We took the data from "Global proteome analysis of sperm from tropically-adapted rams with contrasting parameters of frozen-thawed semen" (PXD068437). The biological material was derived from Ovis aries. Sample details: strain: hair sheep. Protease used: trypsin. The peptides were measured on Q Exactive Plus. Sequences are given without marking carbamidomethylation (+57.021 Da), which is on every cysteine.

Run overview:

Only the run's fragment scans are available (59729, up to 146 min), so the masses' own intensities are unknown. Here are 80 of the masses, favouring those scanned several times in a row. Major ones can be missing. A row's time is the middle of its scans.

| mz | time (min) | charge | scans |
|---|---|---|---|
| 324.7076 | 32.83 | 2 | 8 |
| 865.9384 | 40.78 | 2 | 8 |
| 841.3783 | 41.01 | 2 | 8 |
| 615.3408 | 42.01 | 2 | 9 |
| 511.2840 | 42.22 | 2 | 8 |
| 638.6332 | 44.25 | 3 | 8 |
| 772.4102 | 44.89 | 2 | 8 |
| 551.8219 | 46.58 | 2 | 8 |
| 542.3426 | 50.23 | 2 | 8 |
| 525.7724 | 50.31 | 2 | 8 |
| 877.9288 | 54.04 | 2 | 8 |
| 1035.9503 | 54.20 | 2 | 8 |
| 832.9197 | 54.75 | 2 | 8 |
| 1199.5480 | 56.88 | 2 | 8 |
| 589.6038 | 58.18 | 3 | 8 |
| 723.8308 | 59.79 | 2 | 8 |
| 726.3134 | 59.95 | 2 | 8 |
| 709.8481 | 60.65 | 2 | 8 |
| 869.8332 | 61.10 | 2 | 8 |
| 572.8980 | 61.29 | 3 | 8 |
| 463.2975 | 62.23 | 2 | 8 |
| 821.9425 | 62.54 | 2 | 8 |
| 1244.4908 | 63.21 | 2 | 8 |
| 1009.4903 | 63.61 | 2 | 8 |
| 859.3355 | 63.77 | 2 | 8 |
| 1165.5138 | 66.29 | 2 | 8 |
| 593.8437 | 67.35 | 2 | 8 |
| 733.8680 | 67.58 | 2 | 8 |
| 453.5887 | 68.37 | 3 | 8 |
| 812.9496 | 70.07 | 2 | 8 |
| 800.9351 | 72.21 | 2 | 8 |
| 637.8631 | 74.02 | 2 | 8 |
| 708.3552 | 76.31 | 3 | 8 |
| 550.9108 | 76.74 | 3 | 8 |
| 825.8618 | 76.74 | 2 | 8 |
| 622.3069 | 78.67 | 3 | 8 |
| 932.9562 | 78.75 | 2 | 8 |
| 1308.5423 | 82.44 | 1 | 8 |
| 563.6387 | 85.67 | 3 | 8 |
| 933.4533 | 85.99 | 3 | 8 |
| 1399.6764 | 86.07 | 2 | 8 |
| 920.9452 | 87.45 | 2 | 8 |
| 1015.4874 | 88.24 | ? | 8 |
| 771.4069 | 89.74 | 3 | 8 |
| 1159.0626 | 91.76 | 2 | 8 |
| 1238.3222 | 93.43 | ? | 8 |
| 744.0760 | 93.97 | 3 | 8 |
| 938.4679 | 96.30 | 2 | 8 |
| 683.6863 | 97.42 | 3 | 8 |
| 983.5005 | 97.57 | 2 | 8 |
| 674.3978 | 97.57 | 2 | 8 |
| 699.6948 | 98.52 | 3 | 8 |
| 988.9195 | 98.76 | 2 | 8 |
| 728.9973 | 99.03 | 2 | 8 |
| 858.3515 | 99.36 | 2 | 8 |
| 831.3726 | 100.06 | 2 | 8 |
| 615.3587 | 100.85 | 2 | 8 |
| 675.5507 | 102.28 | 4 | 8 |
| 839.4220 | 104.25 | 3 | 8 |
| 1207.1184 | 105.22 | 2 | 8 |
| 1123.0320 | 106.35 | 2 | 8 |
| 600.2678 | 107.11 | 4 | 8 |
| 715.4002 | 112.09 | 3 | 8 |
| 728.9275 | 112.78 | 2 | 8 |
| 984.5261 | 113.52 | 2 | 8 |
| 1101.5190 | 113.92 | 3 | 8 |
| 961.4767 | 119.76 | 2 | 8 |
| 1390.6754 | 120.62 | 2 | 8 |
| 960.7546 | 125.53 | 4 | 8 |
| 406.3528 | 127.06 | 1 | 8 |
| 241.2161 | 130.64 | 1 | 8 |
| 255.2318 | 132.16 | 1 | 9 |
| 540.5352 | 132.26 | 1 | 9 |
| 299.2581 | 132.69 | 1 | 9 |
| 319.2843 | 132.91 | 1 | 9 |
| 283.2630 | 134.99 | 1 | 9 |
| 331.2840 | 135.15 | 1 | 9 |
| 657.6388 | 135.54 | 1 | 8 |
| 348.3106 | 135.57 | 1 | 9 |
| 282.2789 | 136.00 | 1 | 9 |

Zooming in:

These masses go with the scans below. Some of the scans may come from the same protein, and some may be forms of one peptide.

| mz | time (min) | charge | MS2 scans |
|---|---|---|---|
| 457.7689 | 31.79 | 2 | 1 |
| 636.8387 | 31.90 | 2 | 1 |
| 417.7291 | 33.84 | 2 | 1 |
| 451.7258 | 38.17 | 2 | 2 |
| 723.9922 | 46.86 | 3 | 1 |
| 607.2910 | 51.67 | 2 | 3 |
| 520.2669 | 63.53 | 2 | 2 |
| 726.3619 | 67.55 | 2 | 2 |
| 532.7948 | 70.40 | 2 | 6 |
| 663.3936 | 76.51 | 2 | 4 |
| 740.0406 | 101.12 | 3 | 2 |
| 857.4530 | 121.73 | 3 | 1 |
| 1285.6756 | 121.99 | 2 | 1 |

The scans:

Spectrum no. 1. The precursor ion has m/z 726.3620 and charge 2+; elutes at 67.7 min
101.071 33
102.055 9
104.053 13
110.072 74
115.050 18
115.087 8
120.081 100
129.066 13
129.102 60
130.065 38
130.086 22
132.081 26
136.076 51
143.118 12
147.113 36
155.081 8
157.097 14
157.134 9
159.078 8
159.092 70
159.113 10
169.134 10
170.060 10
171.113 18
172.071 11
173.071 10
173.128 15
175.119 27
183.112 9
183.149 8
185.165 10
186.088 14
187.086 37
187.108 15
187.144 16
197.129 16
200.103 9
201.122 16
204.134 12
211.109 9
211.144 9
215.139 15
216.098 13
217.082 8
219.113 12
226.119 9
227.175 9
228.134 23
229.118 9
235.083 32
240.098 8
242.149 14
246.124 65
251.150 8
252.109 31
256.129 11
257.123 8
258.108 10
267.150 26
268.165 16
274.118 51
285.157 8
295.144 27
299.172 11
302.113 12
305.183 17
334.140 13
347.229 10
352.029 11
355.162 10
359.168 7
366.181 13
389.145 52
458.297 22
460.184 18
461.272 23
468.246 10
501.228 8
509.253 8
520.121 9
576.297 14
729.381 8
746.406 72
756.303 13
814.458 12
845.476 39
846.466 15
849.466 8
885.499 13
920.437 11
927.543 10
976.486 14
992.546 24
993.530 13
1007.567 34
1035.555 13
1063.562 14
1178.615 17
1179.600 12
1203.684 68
Proposed peptide: SWDAFVGLDNTVK
Conf.: 0.99
Lower-ranked matches: none close
Ion assignments: 120.081 [Imm-F], 129.102 [y(1)-18], 130.086 [y(1)-17], 147.113 [y(1)], 159.092 [Imm-W], 246.124 [a(2)], 274.118 [b(2)], 334.140 [internal DAF], 347.229 [y(3)], 389.145 [b(3)], 460.184 [b(4)], 461.272 [y(4)], 576.297 [y(5)], 729.381 [y(7)-17], 746.406 [y(7)], 845.476 [y(8)], 992.546 [y(9)], 1063.562 [y(10)], 1178.615 [y(11)]

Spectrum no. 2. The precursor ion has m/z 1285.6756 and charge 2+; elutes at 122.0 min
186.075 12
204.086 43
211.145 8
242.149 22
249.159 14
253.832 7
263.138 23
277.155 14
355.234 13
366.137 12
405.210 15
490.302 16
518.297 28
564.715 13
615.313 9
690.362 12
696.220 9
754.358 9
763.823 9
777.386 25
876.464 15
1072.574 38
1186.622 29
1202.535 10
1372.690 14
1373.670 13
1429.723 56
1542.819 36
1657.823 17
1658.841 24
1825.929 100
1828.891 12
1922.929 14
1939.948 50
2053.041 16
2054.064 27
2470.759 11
Proposed peptide: AGILYINPADLGWNPVVSSWIER
Conf.: 0.99
Lower-ranked matches: none close
Ion assignments: 242.149 [b(3)], 249.159 [internal LY-28], 277.155 [internal LY], 355.234 [b(4)], 490.302 [a(5)], 518.297 [b(5)], 690.362 [y(5)], 777.386 [y(6)], 876.464 [y(7)], 1072.574 [y(9)], 1186.622 [y(10)], 1372.690 [y(11)], 1429.723 [y(12)], 1542.819 [y(13)], 1657.823 [y(14)], 1825.929 [y(16)], 1922.929 [y(17)-17], 1939.948 [y(17)], 2053.041 [y(18)]

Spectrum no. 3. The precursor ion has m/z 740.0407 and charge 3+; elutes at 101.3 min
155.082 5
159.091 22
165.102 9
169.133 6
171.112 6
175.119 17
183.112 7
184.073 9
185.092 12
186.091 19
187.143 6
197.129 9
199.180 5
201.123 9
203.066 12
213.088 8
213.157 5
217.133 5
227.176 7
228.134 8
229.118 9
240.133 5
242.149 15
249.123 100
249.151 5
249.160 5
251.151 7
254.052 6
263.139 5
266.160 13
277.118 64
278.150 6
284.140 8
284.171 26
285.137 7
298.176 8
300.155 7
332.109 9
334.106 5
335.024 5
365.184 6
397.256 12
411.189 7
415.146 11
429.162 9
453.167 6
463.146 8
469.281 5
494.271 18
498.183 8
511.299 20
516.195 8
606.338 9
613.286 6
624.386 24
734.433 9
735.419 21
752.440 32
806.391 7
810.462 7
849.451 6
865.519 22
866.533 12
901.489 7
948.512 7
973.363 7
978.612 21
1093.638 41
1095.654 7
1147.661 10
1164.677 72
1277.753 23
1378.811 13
Proposed peptide: FEMSDETTLADLLQLNLHK
Conf.: 0.99
Lower-ranked matches: none close
Ion assignments: 199.180 [internal LL-28], 201.123 [internal DL-28], 203.066 [internal SD], 227.176 [internal LL], 228.134 [internal LN], 229.118 [internal DL], 242.149 [internal LQ], 249.123 [a(2)], 251.151 [internal LH], 266.160 [y(2)-18], 277.118 [b(2)], 284.171 [y(2)], 300.155 [internal LAD], 332.109 [internal SDE], 334.106 [internal MSD], 397.256 [y(3)], 463.146 [internal EMSD], 469.281 [internal LQLN], 494.271 [y(4)-17], 511.299 [y(4)], 624.386 [y(5)], 735.419 [y(6)-17], 752.440 [y(6)], 865.519 [y(7)], 978.612 [y(8)], 1093.638 [y(9)], 1147.661 [y(10)-17], 1164.677 [y(10)], 1277.753 [y(11)], 1378.811 [y(12)]

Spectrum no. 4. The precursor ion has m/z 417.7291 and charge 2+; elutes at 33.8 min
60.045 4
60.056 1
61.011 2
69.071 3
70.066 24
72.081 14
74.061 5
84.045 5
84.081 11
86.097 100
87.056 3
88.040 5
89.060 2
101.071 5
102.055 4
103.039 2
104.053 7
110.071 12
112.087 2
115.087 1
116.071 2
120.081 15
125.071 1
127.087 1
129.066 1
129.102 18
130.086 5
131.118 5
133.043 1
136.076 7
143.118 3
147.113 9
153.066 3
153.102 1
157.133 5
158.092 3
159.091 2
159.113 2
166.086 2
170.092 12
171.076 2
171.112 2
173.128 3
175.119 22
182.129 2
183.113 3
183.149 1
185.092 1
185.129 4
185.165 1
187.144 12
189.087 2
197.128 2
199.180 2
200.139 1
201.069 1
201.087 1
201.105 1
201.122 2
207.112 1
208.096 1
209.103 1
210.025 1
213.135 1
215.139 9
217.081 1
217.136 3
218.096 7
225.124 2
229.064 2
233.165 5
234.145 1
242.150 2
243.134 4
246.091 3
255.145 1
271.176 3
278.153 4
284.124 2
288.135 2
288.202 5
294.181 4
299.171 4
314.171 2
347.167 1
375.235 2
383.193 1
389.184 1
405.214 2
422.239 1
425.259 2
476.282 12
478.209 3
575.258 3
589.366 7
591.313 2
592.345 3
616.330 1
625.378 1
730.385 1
Proposed peptide: NMITSLR
Conf.: 0.99
Lower-ranked matches: none close
Ion assignments: 60.045 [Imm-S], 74.061 [Imm-T], 86.097 [Imm-L/I], 87.056 [a(1)], 104.053 [Imm-M], 112.087 [Imm-R-17], 158.092 [y(1)-17], 175.119 [y(1)], 218.096 [a(2)], 229.064 [b(2)-17], 246.091 [b(2)], 271.176 [y(2)-17], 288.202 [y(2)], 375.235 [y(3)], 476.282 [y(4)], 589.366 [y(5)]

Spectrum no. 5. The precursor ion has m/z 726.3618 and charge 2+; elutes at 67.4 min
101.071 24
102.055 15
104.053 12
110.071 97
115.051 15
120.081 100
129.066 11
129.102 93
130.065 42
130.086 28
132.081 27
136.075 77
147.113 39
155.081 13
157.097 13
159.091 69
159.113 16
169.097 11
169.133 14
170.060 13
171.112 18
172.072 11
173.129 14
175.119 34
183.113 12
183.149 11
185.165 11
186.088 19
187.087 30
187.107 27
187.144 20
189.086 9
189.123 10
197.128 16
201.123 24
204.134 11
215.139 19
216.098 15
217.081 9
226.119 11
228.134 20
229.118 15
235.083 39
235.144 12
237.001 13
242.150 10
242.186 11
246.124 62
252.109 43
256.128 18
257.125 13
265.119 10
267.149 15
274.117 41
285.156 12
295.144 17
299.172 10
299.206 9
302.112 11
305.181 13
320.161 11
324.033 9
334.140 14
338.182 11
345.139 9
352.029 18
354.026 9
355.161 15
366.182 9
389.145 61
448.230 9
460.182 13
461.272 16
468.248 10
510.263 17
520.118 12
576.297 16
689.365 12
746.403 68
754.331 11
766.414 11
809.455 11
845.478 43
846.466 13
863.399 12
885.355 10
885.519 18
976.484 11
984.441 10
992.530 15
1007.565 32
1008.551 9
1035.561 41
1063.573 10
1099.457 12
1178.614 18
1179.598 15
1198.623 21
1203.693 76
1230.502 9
Same precursor as scan 1 and at about the same time. Shared peaks include that scan's y(1), y(4), y(5), y(7), y(8), y(9), y(10) and y(11).
Proposed peptide: SWDAFVGLDNTVK
Conf.: 0.99
Lower-ranked matches: none close
Ion assignments: 120.081 [Imm-F], 129.102 [y(1)-18], 130.086 [y(1)-17], 147.113 [y(1)], 159.091 [Imm-W], 246.124 [a(2)], 274.117 [b(2)], 334.140 [internal DAF], 389.145 [b(3)], 460.182 [b(4)], 461.272 [y(4)], 576.297 [y(5)], 746.403 [y(7)], 845.478 [y(8)], 992.530 [y(9)], 1063.573 [y(10)], 1178.614 [y(11)]

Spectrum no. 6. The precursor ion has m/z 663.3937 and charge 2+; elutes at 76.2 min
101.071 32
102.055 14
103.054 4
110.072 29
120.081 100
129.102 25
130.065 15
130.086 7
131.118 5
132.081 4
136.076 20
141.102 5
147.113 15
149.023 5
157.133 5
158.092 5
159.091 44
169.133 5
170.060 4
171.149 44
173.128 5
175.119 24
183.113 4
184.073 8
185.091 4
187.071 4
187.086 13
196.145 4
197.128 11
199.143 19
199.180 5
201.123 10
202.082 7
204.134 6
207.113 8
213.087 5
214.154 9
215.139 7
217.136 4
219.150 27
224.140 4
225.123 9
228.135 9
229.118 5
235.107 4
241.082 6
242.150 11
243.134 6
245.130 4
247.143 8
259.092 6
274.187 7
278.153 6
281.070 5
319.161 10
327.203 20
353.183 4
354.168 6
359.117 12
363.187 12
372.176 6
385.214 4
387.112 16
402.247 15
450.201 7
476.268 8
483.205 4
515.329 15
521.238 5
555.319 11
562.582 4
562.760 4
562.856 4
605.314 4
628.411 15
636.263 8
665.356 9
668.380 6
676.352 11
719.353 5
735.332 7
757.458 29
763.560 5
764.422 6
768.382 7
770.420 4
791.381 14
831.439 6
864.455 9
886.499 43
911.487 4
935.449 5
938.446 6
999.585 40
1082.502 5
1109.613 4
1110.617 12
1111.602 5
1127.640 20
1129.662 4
Proposed peptide: VVQLEELLQVR
Conf.: 0.99
Lower-ranked matches: none close
Ion assignments: 101.071 [Imm-Q], 102.055 [Imm-E], 158.092 [y(1)-17], 171.149 [a(2)], 175.119 [y(1)], 199.143 [b(2)], 274.187 [y(2)], 327.203 [b(3)], 354.168 [internal LEE-18], 372.176 [internal LEE], 385.214 [y(3)-17], 402.247 [y(3)], 515.329 [y(4)], 555.319 [y(9)-18(2+)], 628.411 [y(5)], 757.458 [y(6)], 886.499 [y(7)], 999.585 [y(8)], 1110.617 [y(9)-17], 1127.640 [y(9)]

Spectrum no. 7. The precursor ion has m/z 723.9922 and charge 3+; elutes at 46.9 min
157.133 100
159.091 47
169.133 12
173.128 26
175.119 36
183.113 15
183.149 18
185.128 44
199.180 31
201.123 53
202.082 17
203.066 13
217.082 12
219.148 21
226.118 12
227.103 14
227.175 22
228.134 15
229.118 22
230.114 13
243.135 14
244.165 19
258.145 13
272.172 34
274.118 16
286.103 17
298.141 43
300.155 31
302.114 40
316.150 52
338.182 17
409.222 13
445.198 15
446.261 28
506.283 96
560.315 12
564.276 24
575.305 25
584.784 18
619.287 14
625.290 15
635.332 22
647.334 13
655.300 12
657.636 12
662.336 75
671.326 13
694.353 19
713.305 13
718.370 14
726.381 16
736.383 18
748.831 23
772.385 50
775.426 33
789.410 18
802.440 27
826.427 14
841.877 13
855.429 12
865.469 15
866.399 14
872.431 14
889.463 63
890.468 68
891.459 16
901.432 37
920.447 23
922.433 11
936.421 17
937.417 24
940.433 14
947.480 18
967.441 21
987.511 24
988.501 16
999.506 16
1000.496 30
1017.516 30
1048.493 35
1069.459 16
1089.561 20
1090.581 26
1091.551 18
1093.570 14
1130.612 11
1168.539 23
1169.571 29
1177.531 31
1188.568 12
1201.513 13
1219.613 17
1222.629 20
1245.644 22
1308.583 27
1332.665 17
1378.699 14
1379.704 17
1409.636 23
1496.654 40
Proposed peptide: ALDSTWSTMEFEHEPHPR
Conf.: 0.99
Lower-ranked matches: none close
Ion assignments: 157.133 [a(2)], 159.091 [Imm-W], 175.119 [y(1)], 185.128 [b(2)], 272.172 [y(2)], 298.141 [internal LDS-18], 300.155 [b(3)], 316.150 [internal LDS], 506.283 [y(4)], 635.332 [y(5)], 748.831 [y(12)(2+)], 772.385 [y(6)], 841.877 [y(13)(2+)], 901.432 [y(7)], 1048.493 [y(8)], 1177.531 [y(9)], 1308.583 [y(10)], 1409.636 [y(11)], 1496.654 [y(12)]

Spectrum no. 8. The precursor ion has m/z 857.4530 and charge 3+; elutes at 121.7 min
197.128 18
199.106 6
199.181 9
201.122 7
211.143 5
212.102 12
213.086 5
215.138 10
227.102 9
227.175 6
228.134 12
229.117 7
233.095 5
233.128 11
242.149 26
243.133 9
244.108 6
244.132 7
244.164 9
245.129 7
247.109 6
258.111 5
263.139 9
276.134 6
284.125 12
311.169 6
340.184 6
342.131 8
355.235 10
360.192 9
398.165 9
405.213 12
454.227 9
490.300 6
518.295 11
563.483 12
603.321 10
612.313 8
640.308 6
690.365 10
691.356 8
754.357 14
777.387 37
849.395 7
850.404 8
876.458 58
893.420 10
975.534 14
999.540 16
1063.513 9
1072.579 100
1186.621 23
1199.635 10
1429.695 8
The same neutral mass as scan 2, at another charge and at about the same time. The peaks in common include that scan's b(3), b(4), b(5), y(5), y(6), y(7), y(9) and y(10).
Proposed peptide: AGILYINPADLGWNPVVSSWIER
Conf.: 0.99
Lower-ranked matches: none close
Ion assignments: 197.128 [internal PV], 199.181 [internal IL-28], 201.122 [internal DL-28], 212.102 [internal NP], 215.138 [internal IE-28], 227.175 [internal IL], 228.134 [internal IN], 229.117 [internal DL], 242.149 [b(3)], 243.133 [internal IE], 244.108 [internal GW], 284.125 [internal PAD], 311.169 [internal NPV], 355.235 [b(4)], 398.165 [internal NPAD], 454.227 [internal PADLG], 490.300 [a(5)], 518.295 [b(5)], 603.321 [y(4)], 640.308 [internal PADLGW], 690.365 [y(5)], 777.387 [y(6)], 876.458 [y(7)], 975.534 [y(8)], 1072.579 [y(9)], 1186.621 [y(10)]

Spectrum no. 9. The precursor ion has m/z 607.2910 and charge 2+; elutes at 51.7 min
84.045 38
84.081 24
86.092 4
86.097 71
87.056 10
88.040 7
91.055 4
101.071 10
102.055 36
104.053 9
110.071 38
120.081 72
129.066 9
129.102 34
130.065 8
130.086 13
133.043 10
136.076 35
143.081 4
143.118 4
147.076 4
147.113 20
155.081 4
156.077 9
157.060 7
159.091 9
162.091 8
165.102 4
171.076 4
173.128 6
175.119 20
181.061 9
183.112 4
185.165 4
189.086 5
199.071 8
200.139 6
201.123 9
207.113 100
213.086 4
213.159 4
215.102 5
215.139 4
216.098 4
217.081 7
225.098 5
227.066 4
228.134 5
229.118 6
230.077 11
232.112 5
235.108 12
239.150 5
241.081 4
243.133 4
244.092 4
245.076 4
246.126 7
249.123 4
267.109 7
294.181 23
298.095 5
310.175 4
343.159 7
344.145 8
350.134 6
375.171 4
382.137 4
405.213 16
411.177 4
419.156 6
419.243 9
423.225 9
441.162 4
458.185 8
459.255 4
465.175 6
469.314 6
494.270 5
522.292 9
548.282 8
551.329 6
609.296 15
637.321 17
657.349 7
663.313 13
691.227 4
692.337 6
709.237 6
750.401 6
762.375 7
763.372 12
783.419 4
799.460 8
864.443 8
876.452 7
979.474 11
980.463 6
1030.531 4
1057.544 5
Proposed peptide: SFDNIDVEFK
Conf.: 0.99
Lower-ranked matches: none close
Ion assignments: 84.045 [Imm-E-18], 84.081 [Imm-K-17], 86.097 [Imm-L/I], 87.056 [Imm-N], 88.040 [Imm-D], 102.055 [Imm-E], 120.081 [Imm-F], 129.102 [y(1)-18], 130.086 [y(1)-17], 147.113 [y(1)], 207.113 [a(2)], 235.108 [b(2)], 294.181 [y(2)], 343.159 [internal DNI], 344.145 [internal DVE], 350.134 [b(3)], 405.213 [y(3)-18], 423.225 [y(3)], 458.185 [internal DNID], 522.292 [y(4)], 637.321 [y(5)], 750.401 [y(6)], 864.443 [y(7)], 979.474 [y(8)]

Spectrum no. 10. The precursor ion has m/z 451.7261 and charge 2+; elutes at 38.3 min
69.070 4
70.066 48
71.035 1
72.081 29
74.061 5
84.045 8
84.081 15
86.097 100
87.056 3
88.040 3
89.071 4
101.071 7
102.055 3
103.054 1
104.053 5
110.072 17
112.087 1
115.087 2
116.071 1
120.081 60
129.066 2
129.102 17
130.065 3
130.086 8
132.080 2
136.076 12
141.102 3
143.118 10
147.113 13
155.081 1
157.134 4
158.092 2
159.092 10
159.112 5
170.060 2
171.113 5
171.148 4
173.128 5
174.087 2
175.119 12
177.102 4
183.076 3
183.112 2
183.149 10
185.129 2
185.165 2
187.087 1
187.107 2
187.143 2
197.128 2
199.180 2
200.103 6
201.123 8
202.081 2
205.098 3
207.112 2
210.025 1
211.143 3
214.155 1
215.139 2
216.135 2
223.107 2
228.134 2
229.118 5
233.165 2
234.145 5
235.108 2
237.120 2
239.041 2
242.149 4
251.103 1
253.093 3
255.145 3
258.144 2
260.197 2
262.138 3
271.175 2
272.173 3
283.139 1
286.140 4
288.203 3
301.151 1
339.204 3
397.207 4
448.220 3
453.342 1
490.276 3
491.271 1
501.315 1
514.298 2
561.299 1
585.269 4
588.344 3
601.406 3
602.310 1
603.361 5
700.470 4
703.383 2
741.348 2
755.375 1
Proposed peptide: FGLGMYSK
Conf.: 0.99
Lower-ranked matches: none close
Ion assignments: 84.081 [Imm-K-17], 86.097 [Imm-L/I], 104.053 [Imm-M], 120.081 [Imm-F], 129.102 [y(1)-18], 130.086 [y(1)-17], 136.076 [Imm-Y], 147.113 [y(1)], 177.102 [a(2)], 187.087 [b(2)-18], 205.098 [b(2)], 216.135 [y(2)-18], 228.134 [internal GLG], 234.145 [y(2)], 397.207 [y(3)], 585.269 [y(5)], 755.375 [y(7)]

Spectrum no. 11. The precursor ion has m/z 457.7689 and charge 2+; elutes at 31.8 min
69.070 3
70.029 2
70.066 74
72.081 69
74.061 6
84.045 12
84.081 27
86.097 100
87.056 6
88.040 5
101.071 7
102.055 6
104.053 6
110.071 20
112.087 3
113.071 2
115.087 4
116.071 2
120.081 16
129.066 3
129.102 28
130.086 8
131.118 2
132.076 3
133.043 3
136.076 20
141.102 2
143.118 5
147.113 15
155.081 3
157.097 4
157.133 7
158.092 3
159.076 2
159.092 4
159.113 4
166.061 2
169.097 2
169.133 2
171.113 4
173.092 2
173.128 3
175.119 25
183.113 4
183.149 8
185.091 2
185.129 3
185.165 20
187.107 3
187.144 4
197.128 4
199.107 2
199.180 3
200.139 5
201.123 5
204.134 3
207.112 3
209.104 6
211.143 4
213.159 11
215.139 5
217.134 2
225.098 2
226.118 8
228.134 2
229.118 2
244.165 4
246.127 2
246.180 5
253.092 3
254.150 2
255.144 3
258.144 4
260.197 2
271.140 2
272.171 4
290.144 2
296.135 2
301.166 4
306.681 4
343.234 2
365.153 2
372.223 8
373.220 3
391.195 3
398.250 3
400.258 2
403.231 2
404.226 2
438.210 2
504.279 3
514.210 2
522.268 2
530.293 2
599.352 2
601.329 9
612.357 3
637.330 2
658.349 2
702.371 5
Proposed peptide: VITPLTDR
Conf.: 0.75
Lower-ranked matches: something unlisted 0.25
Ion assignments: 70.066 [Imm-P], 72.081 [Imm-V], 74.061 [Imm-T], 86.097 [Imm-L/I], 88.040 [Imm-D], 112.087 [Imm-R-17], 158.092 [y(1)-17], 171.113 [internal TP-28], 175.119 [y(1)], 183.149 [internal PL-28], 185.165 [a(2)], 187.144 [internal IT-28], 197.128 [internal IT-18], 199.107 [internal TP], 211.143 [internal PL], 213.159 [b(2)], 215.139 [internal IT], 290.144 [y(2)], 301.166 [y(5)(2+)], 391.195 [y(3)], 504.279 [y(4)], 601.329 [y(5)], 702.371 [y(6)]

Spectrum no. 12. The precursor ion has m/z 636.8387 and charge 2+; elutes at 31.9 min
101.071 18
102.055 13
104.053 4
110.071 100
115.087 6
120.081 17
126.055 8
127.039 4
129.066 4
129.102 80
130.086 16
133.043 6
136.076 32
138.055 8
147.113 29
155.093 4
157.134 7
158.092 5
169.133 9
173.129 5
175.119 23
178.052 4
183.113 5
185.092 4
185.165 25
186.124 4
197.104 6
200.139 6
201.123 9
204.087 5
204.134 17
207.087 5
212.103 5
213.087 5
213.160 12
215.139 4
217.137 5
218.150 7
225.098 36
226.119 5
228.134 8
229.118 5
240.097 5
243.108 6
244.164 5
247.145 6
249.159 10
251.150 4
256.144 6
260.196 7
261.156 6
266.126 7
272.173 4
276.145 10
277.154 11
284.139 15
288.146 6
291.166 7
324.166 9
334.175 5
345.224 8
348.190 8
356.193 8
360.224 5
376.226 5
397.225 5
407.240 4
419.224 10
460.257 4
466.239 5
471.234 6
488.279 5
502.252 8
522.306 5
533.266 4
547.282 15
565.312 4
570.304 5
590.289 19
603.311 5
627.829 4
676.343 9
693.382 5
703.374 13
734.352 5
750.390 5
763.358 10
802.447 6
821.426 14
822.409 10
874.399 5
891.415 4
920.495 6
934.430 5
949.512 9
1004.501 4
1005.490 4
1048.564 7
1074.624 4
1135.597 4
Proposed peptide: HSVFVIGNAGSGK
Conf.: 0.99
Lower-ranked matches: none close
Ion assignments: 110.071 [Imm-H], 120.081 [Imm-F], 129.102 [y(1)-18], 130.086 [y(1)-17], 147.113 [y(1)], 186.124 [y(2)-18], 197.104 [a(2)], 204.134 [y(2)], 207.087 [b(2)-18], 225.098 [b(2)], 243.108 [internal GNA], 291.166 [y(3)], 324.166 [b(3)], 334.175 [internal SVF], 348.190 [y(4)], 356.193 [internal IGNA], 419.224 [y(5)], 471.234 [b(4)], 533.266 [y(6)], 570.304 [b(5)], 590.289 [y(7)], 627.829 [parent-18(2+)], 703.374 [y(8)], 802.447 [y(9)], 949.512 [y(10)]

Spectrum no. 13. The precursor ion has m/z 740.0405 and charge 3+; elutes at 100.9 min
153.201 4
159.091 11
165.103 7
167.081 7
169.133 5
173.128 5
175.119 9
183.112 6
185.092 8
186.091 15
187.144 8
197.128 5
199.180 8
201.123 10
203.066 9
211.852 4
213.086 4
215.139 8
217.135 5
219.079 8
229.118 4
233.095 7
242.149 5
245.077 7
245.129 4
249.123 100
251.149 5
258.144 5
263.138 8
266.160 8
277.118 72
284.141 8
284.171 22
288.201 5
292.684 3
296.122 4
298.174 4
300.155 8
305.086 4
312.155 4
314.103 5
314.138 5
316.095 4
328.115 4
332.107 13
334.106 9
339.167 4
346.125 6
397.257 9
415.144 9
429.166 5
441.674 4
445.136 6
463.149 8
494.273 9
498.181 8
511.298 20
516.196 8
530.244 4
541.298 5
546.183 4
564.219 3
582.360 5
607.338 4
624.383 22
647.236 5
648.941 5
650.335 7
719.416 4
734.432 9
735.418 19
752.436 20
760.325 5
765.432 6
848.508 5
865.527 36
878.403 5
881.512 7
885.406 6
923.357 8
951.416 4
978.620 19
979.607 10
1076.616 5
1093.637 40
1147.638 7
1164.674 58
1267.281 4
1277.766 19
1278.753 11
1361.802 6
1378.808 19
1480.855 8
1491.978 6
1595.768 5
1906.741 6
The same precursor as scan 3 and at about the same time. Recurring here: that scan's y(5), y(6), y(7), y(8), y(9), y(10), y(11) and y(12).
Proposed peptide: FEMSDETTLADLLQLNLHK
Conf.: 0.99
Lower-ranked matches: none close
Ion assignments: 187.144 [internal TL-28], 197.128 [internal TL-18], 201.123 [internal DL-28], 203.066 [internal SD], 215.139 [internal TL], 219.079 [internal MS], 229.118 [internal DL], 242.149 [internal LQ], 245.077 [internal DE], 249.123 [a(2)], 251.149 [internal LH], 266.160 [y(2)-18], 277.118 [b(2)], 284.171 [y(2)], 300.155 [internal LAD], 316.095 [internal MSD-18], 328.115 [internal DET-18], 332.107 [internal SDE], 334.106 [internal MSD], 346.125 [internal DET], 397.257 [y(3)], 463.149 [internal EMSD], 494.273 [y(4)-17], 511.298 [y(4)], 624.383 [y(5)], 735.418 [y(6)-17], 752.436 [y(6)], 848.508 [y(7)-17], 865.527 [y(7)], 978.620 [y(8)], 1076.616 [y(9)-17], 1093.637 [y(9)], 1147.638 [y(10)-17], 1164.674 [y(10)], 1277.766 [y(11)], 1378.808 [y(12)]

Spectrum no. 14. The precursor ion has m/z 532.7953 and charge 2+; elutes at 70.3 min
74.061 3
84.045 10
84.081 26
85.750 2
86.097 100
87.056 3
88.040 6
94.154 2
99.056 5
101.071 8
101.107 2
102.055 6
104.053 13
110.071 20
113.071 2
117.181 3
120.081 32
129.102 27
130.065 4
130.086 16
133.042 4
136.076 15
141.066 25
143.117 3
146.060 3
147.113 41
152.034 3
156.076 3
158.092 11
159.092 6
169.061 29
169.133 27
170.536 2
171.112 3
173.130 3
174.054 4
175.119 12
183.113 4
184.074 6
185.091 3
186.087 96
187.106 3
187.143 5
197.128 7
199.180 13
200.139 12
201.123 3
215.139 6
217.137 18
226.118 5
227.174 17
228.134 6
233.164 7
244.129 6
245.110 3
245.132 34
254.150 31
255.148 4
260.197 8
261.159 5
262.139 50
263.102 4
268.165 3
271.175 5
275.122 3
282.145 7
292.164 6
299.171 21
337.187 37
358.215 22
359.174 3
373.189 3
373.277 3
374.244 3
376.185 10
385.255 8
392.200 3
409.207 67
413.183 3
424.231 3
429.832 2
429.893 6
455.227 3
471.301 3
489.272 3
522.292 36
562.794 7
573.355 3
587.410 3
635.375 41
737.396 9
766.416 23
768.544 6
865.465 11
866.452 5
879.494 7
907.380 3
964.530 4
Proposed peptide: ANLMILFDK
Conf.: 0.99
Lower-ranked matches: none close
Ion assignments: 84.081 [Imm-K-17], 86.097 [Imm-L/I], 87.056 [Imm-N], 88.040 [Imm-D], 101.107 [Imm-K], 104.053 [Imm-M], 120.081 [Imm-F], 129.102 [y(1)-18], 130.086 [y(1)-17], 147.113 [y(1)], 158.092 [a(2)], 169.061 [b(2)-17], 186.087 [b(2)], 199.180 [internal IL-28], 200.139 [internal NL-28], 217.137 [internal LM-28], 227.174 [internal IL], 228.134 [internal NL], 233.164 [internal LF-28], 244.129 [y(2)-18], 245.110 [y(2)-17], 245.132 [internal LM], 261.159 [internal LF], 262.139 [y(2)], 263.102 [internal FD], 271.175 [a(3)], 282.145 [b(3)-17], 299.171 [b(3)], 358.215 [internal LMI], 359.174 [internal NLM], 374.244 [internal ILF], 376.185 [internal LFD], 409.207 [y(3)], 413.183 [b(4)-17], 471.301 [internal LMIL], 489.272 [internal ILFD], 522.292 [y(4)], 635.375 [y(5)], 766.416 [y(6)], 879.494 [y(7)]

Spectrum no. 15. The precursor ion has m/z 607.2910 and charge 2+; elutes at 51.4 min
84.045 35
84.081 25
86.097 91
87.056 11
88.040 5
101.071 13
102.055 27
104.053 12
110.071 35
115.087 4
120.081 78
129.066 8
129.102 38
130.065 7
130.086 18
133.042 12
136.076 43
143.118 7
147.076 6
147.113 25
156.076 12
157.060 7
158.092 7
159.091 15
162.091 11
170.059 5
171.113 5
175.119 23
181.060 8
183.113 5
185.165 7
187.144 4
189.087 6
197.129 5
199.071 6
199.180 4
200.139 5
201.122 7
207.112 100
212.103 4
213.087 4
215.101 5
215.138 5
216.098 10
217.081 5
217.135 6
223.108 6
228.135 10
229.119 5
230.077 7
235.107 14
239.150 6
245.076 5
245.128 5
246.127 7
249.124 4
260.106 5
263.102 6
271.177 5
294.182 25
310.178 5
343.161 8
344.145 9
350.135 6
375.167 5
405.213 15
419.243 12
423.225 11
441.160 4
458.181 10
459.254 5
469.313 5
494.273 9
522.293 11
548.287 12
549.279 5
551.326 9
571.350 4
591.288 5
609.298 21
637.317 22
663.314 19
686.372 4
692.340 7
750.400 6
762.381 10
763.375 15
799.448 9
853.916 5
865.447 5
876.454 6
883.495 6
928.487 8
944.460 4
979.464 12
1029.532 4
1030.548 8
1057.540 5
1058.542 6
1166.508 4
Same precursor as scan 9 and at about the same time. The peaks in common include scan 9's b(3), y(1), y(2), y(3), y(4), y(5), y(6) and y(8).
Proposed peptide: SFDNIDVEFK
Conf.: 0.99
Lower-ranked matches: none close
Ion assignments: 84.045 [Imm-E-18], 84.081 [Imm-K-17], 86.097 [Imm-L/I], 87.056 [Imm-N], 88.040 [Imm-D], 102.055 [Imm-E], 120.081 [Imm-F], 129.102 [y(1)-18], 130.086 [y(1)-17], 147.113 [y(1)], 207.112 [a(2)], 235.107 [b(2)], 294.182 [y(2)], 343.161 [internal DNI], 344.145 [internal DVE], 350.135 [b(3)], 405.213 [y(3)-18], 423.225 [y(3)], 522.293 [y(4)], 637.317 [y(5)], 750.400 [y(6)], 979.464 [y(8)]

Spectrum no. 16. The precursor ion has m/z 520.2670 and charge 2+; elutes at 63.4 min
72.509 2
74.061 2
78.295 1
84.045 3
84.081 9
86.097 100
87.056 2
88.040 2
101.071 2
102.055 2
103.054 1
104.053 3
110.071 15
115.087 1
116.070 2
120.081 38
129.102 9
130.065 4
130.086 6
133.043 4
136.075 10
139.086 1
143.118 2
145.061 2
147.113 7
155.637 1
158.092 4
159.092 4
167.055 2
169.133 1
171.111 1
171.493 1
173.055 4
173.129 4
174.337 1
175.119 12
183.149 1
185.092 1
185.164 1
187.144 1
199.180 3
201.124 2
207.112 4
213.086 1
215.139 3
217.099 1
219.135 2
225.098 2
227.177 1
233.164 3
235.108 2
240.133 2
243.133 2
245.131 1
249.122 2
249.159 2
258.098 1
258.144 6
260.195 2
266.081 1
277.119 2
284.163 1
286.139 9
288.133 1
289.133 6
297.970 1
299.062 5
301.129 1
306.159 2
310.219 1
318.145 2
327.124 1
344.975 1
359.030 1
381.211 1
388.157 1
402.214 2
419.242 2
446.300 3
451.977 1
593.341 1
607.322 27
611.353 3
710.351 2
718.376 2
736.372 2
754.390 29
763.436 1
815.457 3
Proposed peptide: DGLFSTIMR
Conf.: 0.99
Lower-ranked matches: none close
Ion assignments: 74.061 [Imm-T], 86.097 [Imm-L/I], 88.040 [a(1)], 104.053 [Imm-M], 120.081 [Imm-F], 143.118 [internal GL-28], 145.061 [a(2)], 158.092 [y(1)-17], 171.111 [internal GL], 173.055 [b(2)], 175.119 [y(1)], 187.144 [internal TI-28], 207.112 [internal FS-28], 215.139 [internal TI], 217.099 [internal FS-18], 235.108 [internal FS], 245.131 [internal IM], 258.144 [a(3)], 286.139 [b(3)], 289.133 [y(2)-17], 306.159 [y(2)], 402.214 [y(3)-17], 419.242 [y(3)], 607.322 [y(5)], 754.390 [y(6)]

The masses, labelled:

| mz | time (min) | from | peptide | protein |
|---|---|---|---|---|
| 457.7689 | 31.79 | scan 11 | VITPLTDR (uncertain) | DNAH17, if the peptide is right |
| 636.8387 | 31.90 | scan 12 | HSVFVIGNAGSGK | DNAH17 |
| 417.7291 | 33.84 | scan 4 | NMITSLR | DNAH17 |
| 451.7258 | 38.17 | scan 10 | FGLGMYSK | DNAH17 |
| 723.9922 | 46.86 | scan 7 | ALDSTWSTMEFEHEPHPR | DNAH17 |
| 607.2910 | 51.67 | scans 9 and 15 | SFDNIDVEFK | DNAH17 |
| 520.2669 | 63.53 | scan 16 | DGLFSTIMR | DNAH17 |
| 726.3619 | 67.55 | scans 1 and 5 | SWDAFVGLDNTVK | DNAH17 |
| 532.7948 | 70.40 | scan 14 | ANLMILFDK | DNAH17 |
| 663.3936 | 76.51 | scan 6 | VVQLEELLQVR | DNAH17 |
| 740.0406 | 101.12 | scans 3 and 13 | FEMSDETTLADLLQLNLHK | DNAH17 |
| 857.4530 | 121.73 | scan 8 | AGILYINPADLGWNPVVSSWIER | DNAH17 |
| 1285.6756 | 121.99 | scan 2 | AGILYINPADLGWNPVVSSWIER | DNAH17 |

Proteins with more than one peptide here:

- Scans 1, 2, 3, 4, 5, 6, 7, 8, 9, 10, 12, 13, 14, 15 and 16: 11 peptides of Dynein axonemal heavy chain 17 (DNAH17, A0AC11BM36). These scans cover residues 1330-1349, 1375-1393, 1417-1434, 1520-1529, 1630-1637, 2112-2135, 2181-2189, 2260-2282 and 2290-2298 of its 4463 residues. Scan 11 may belong here too.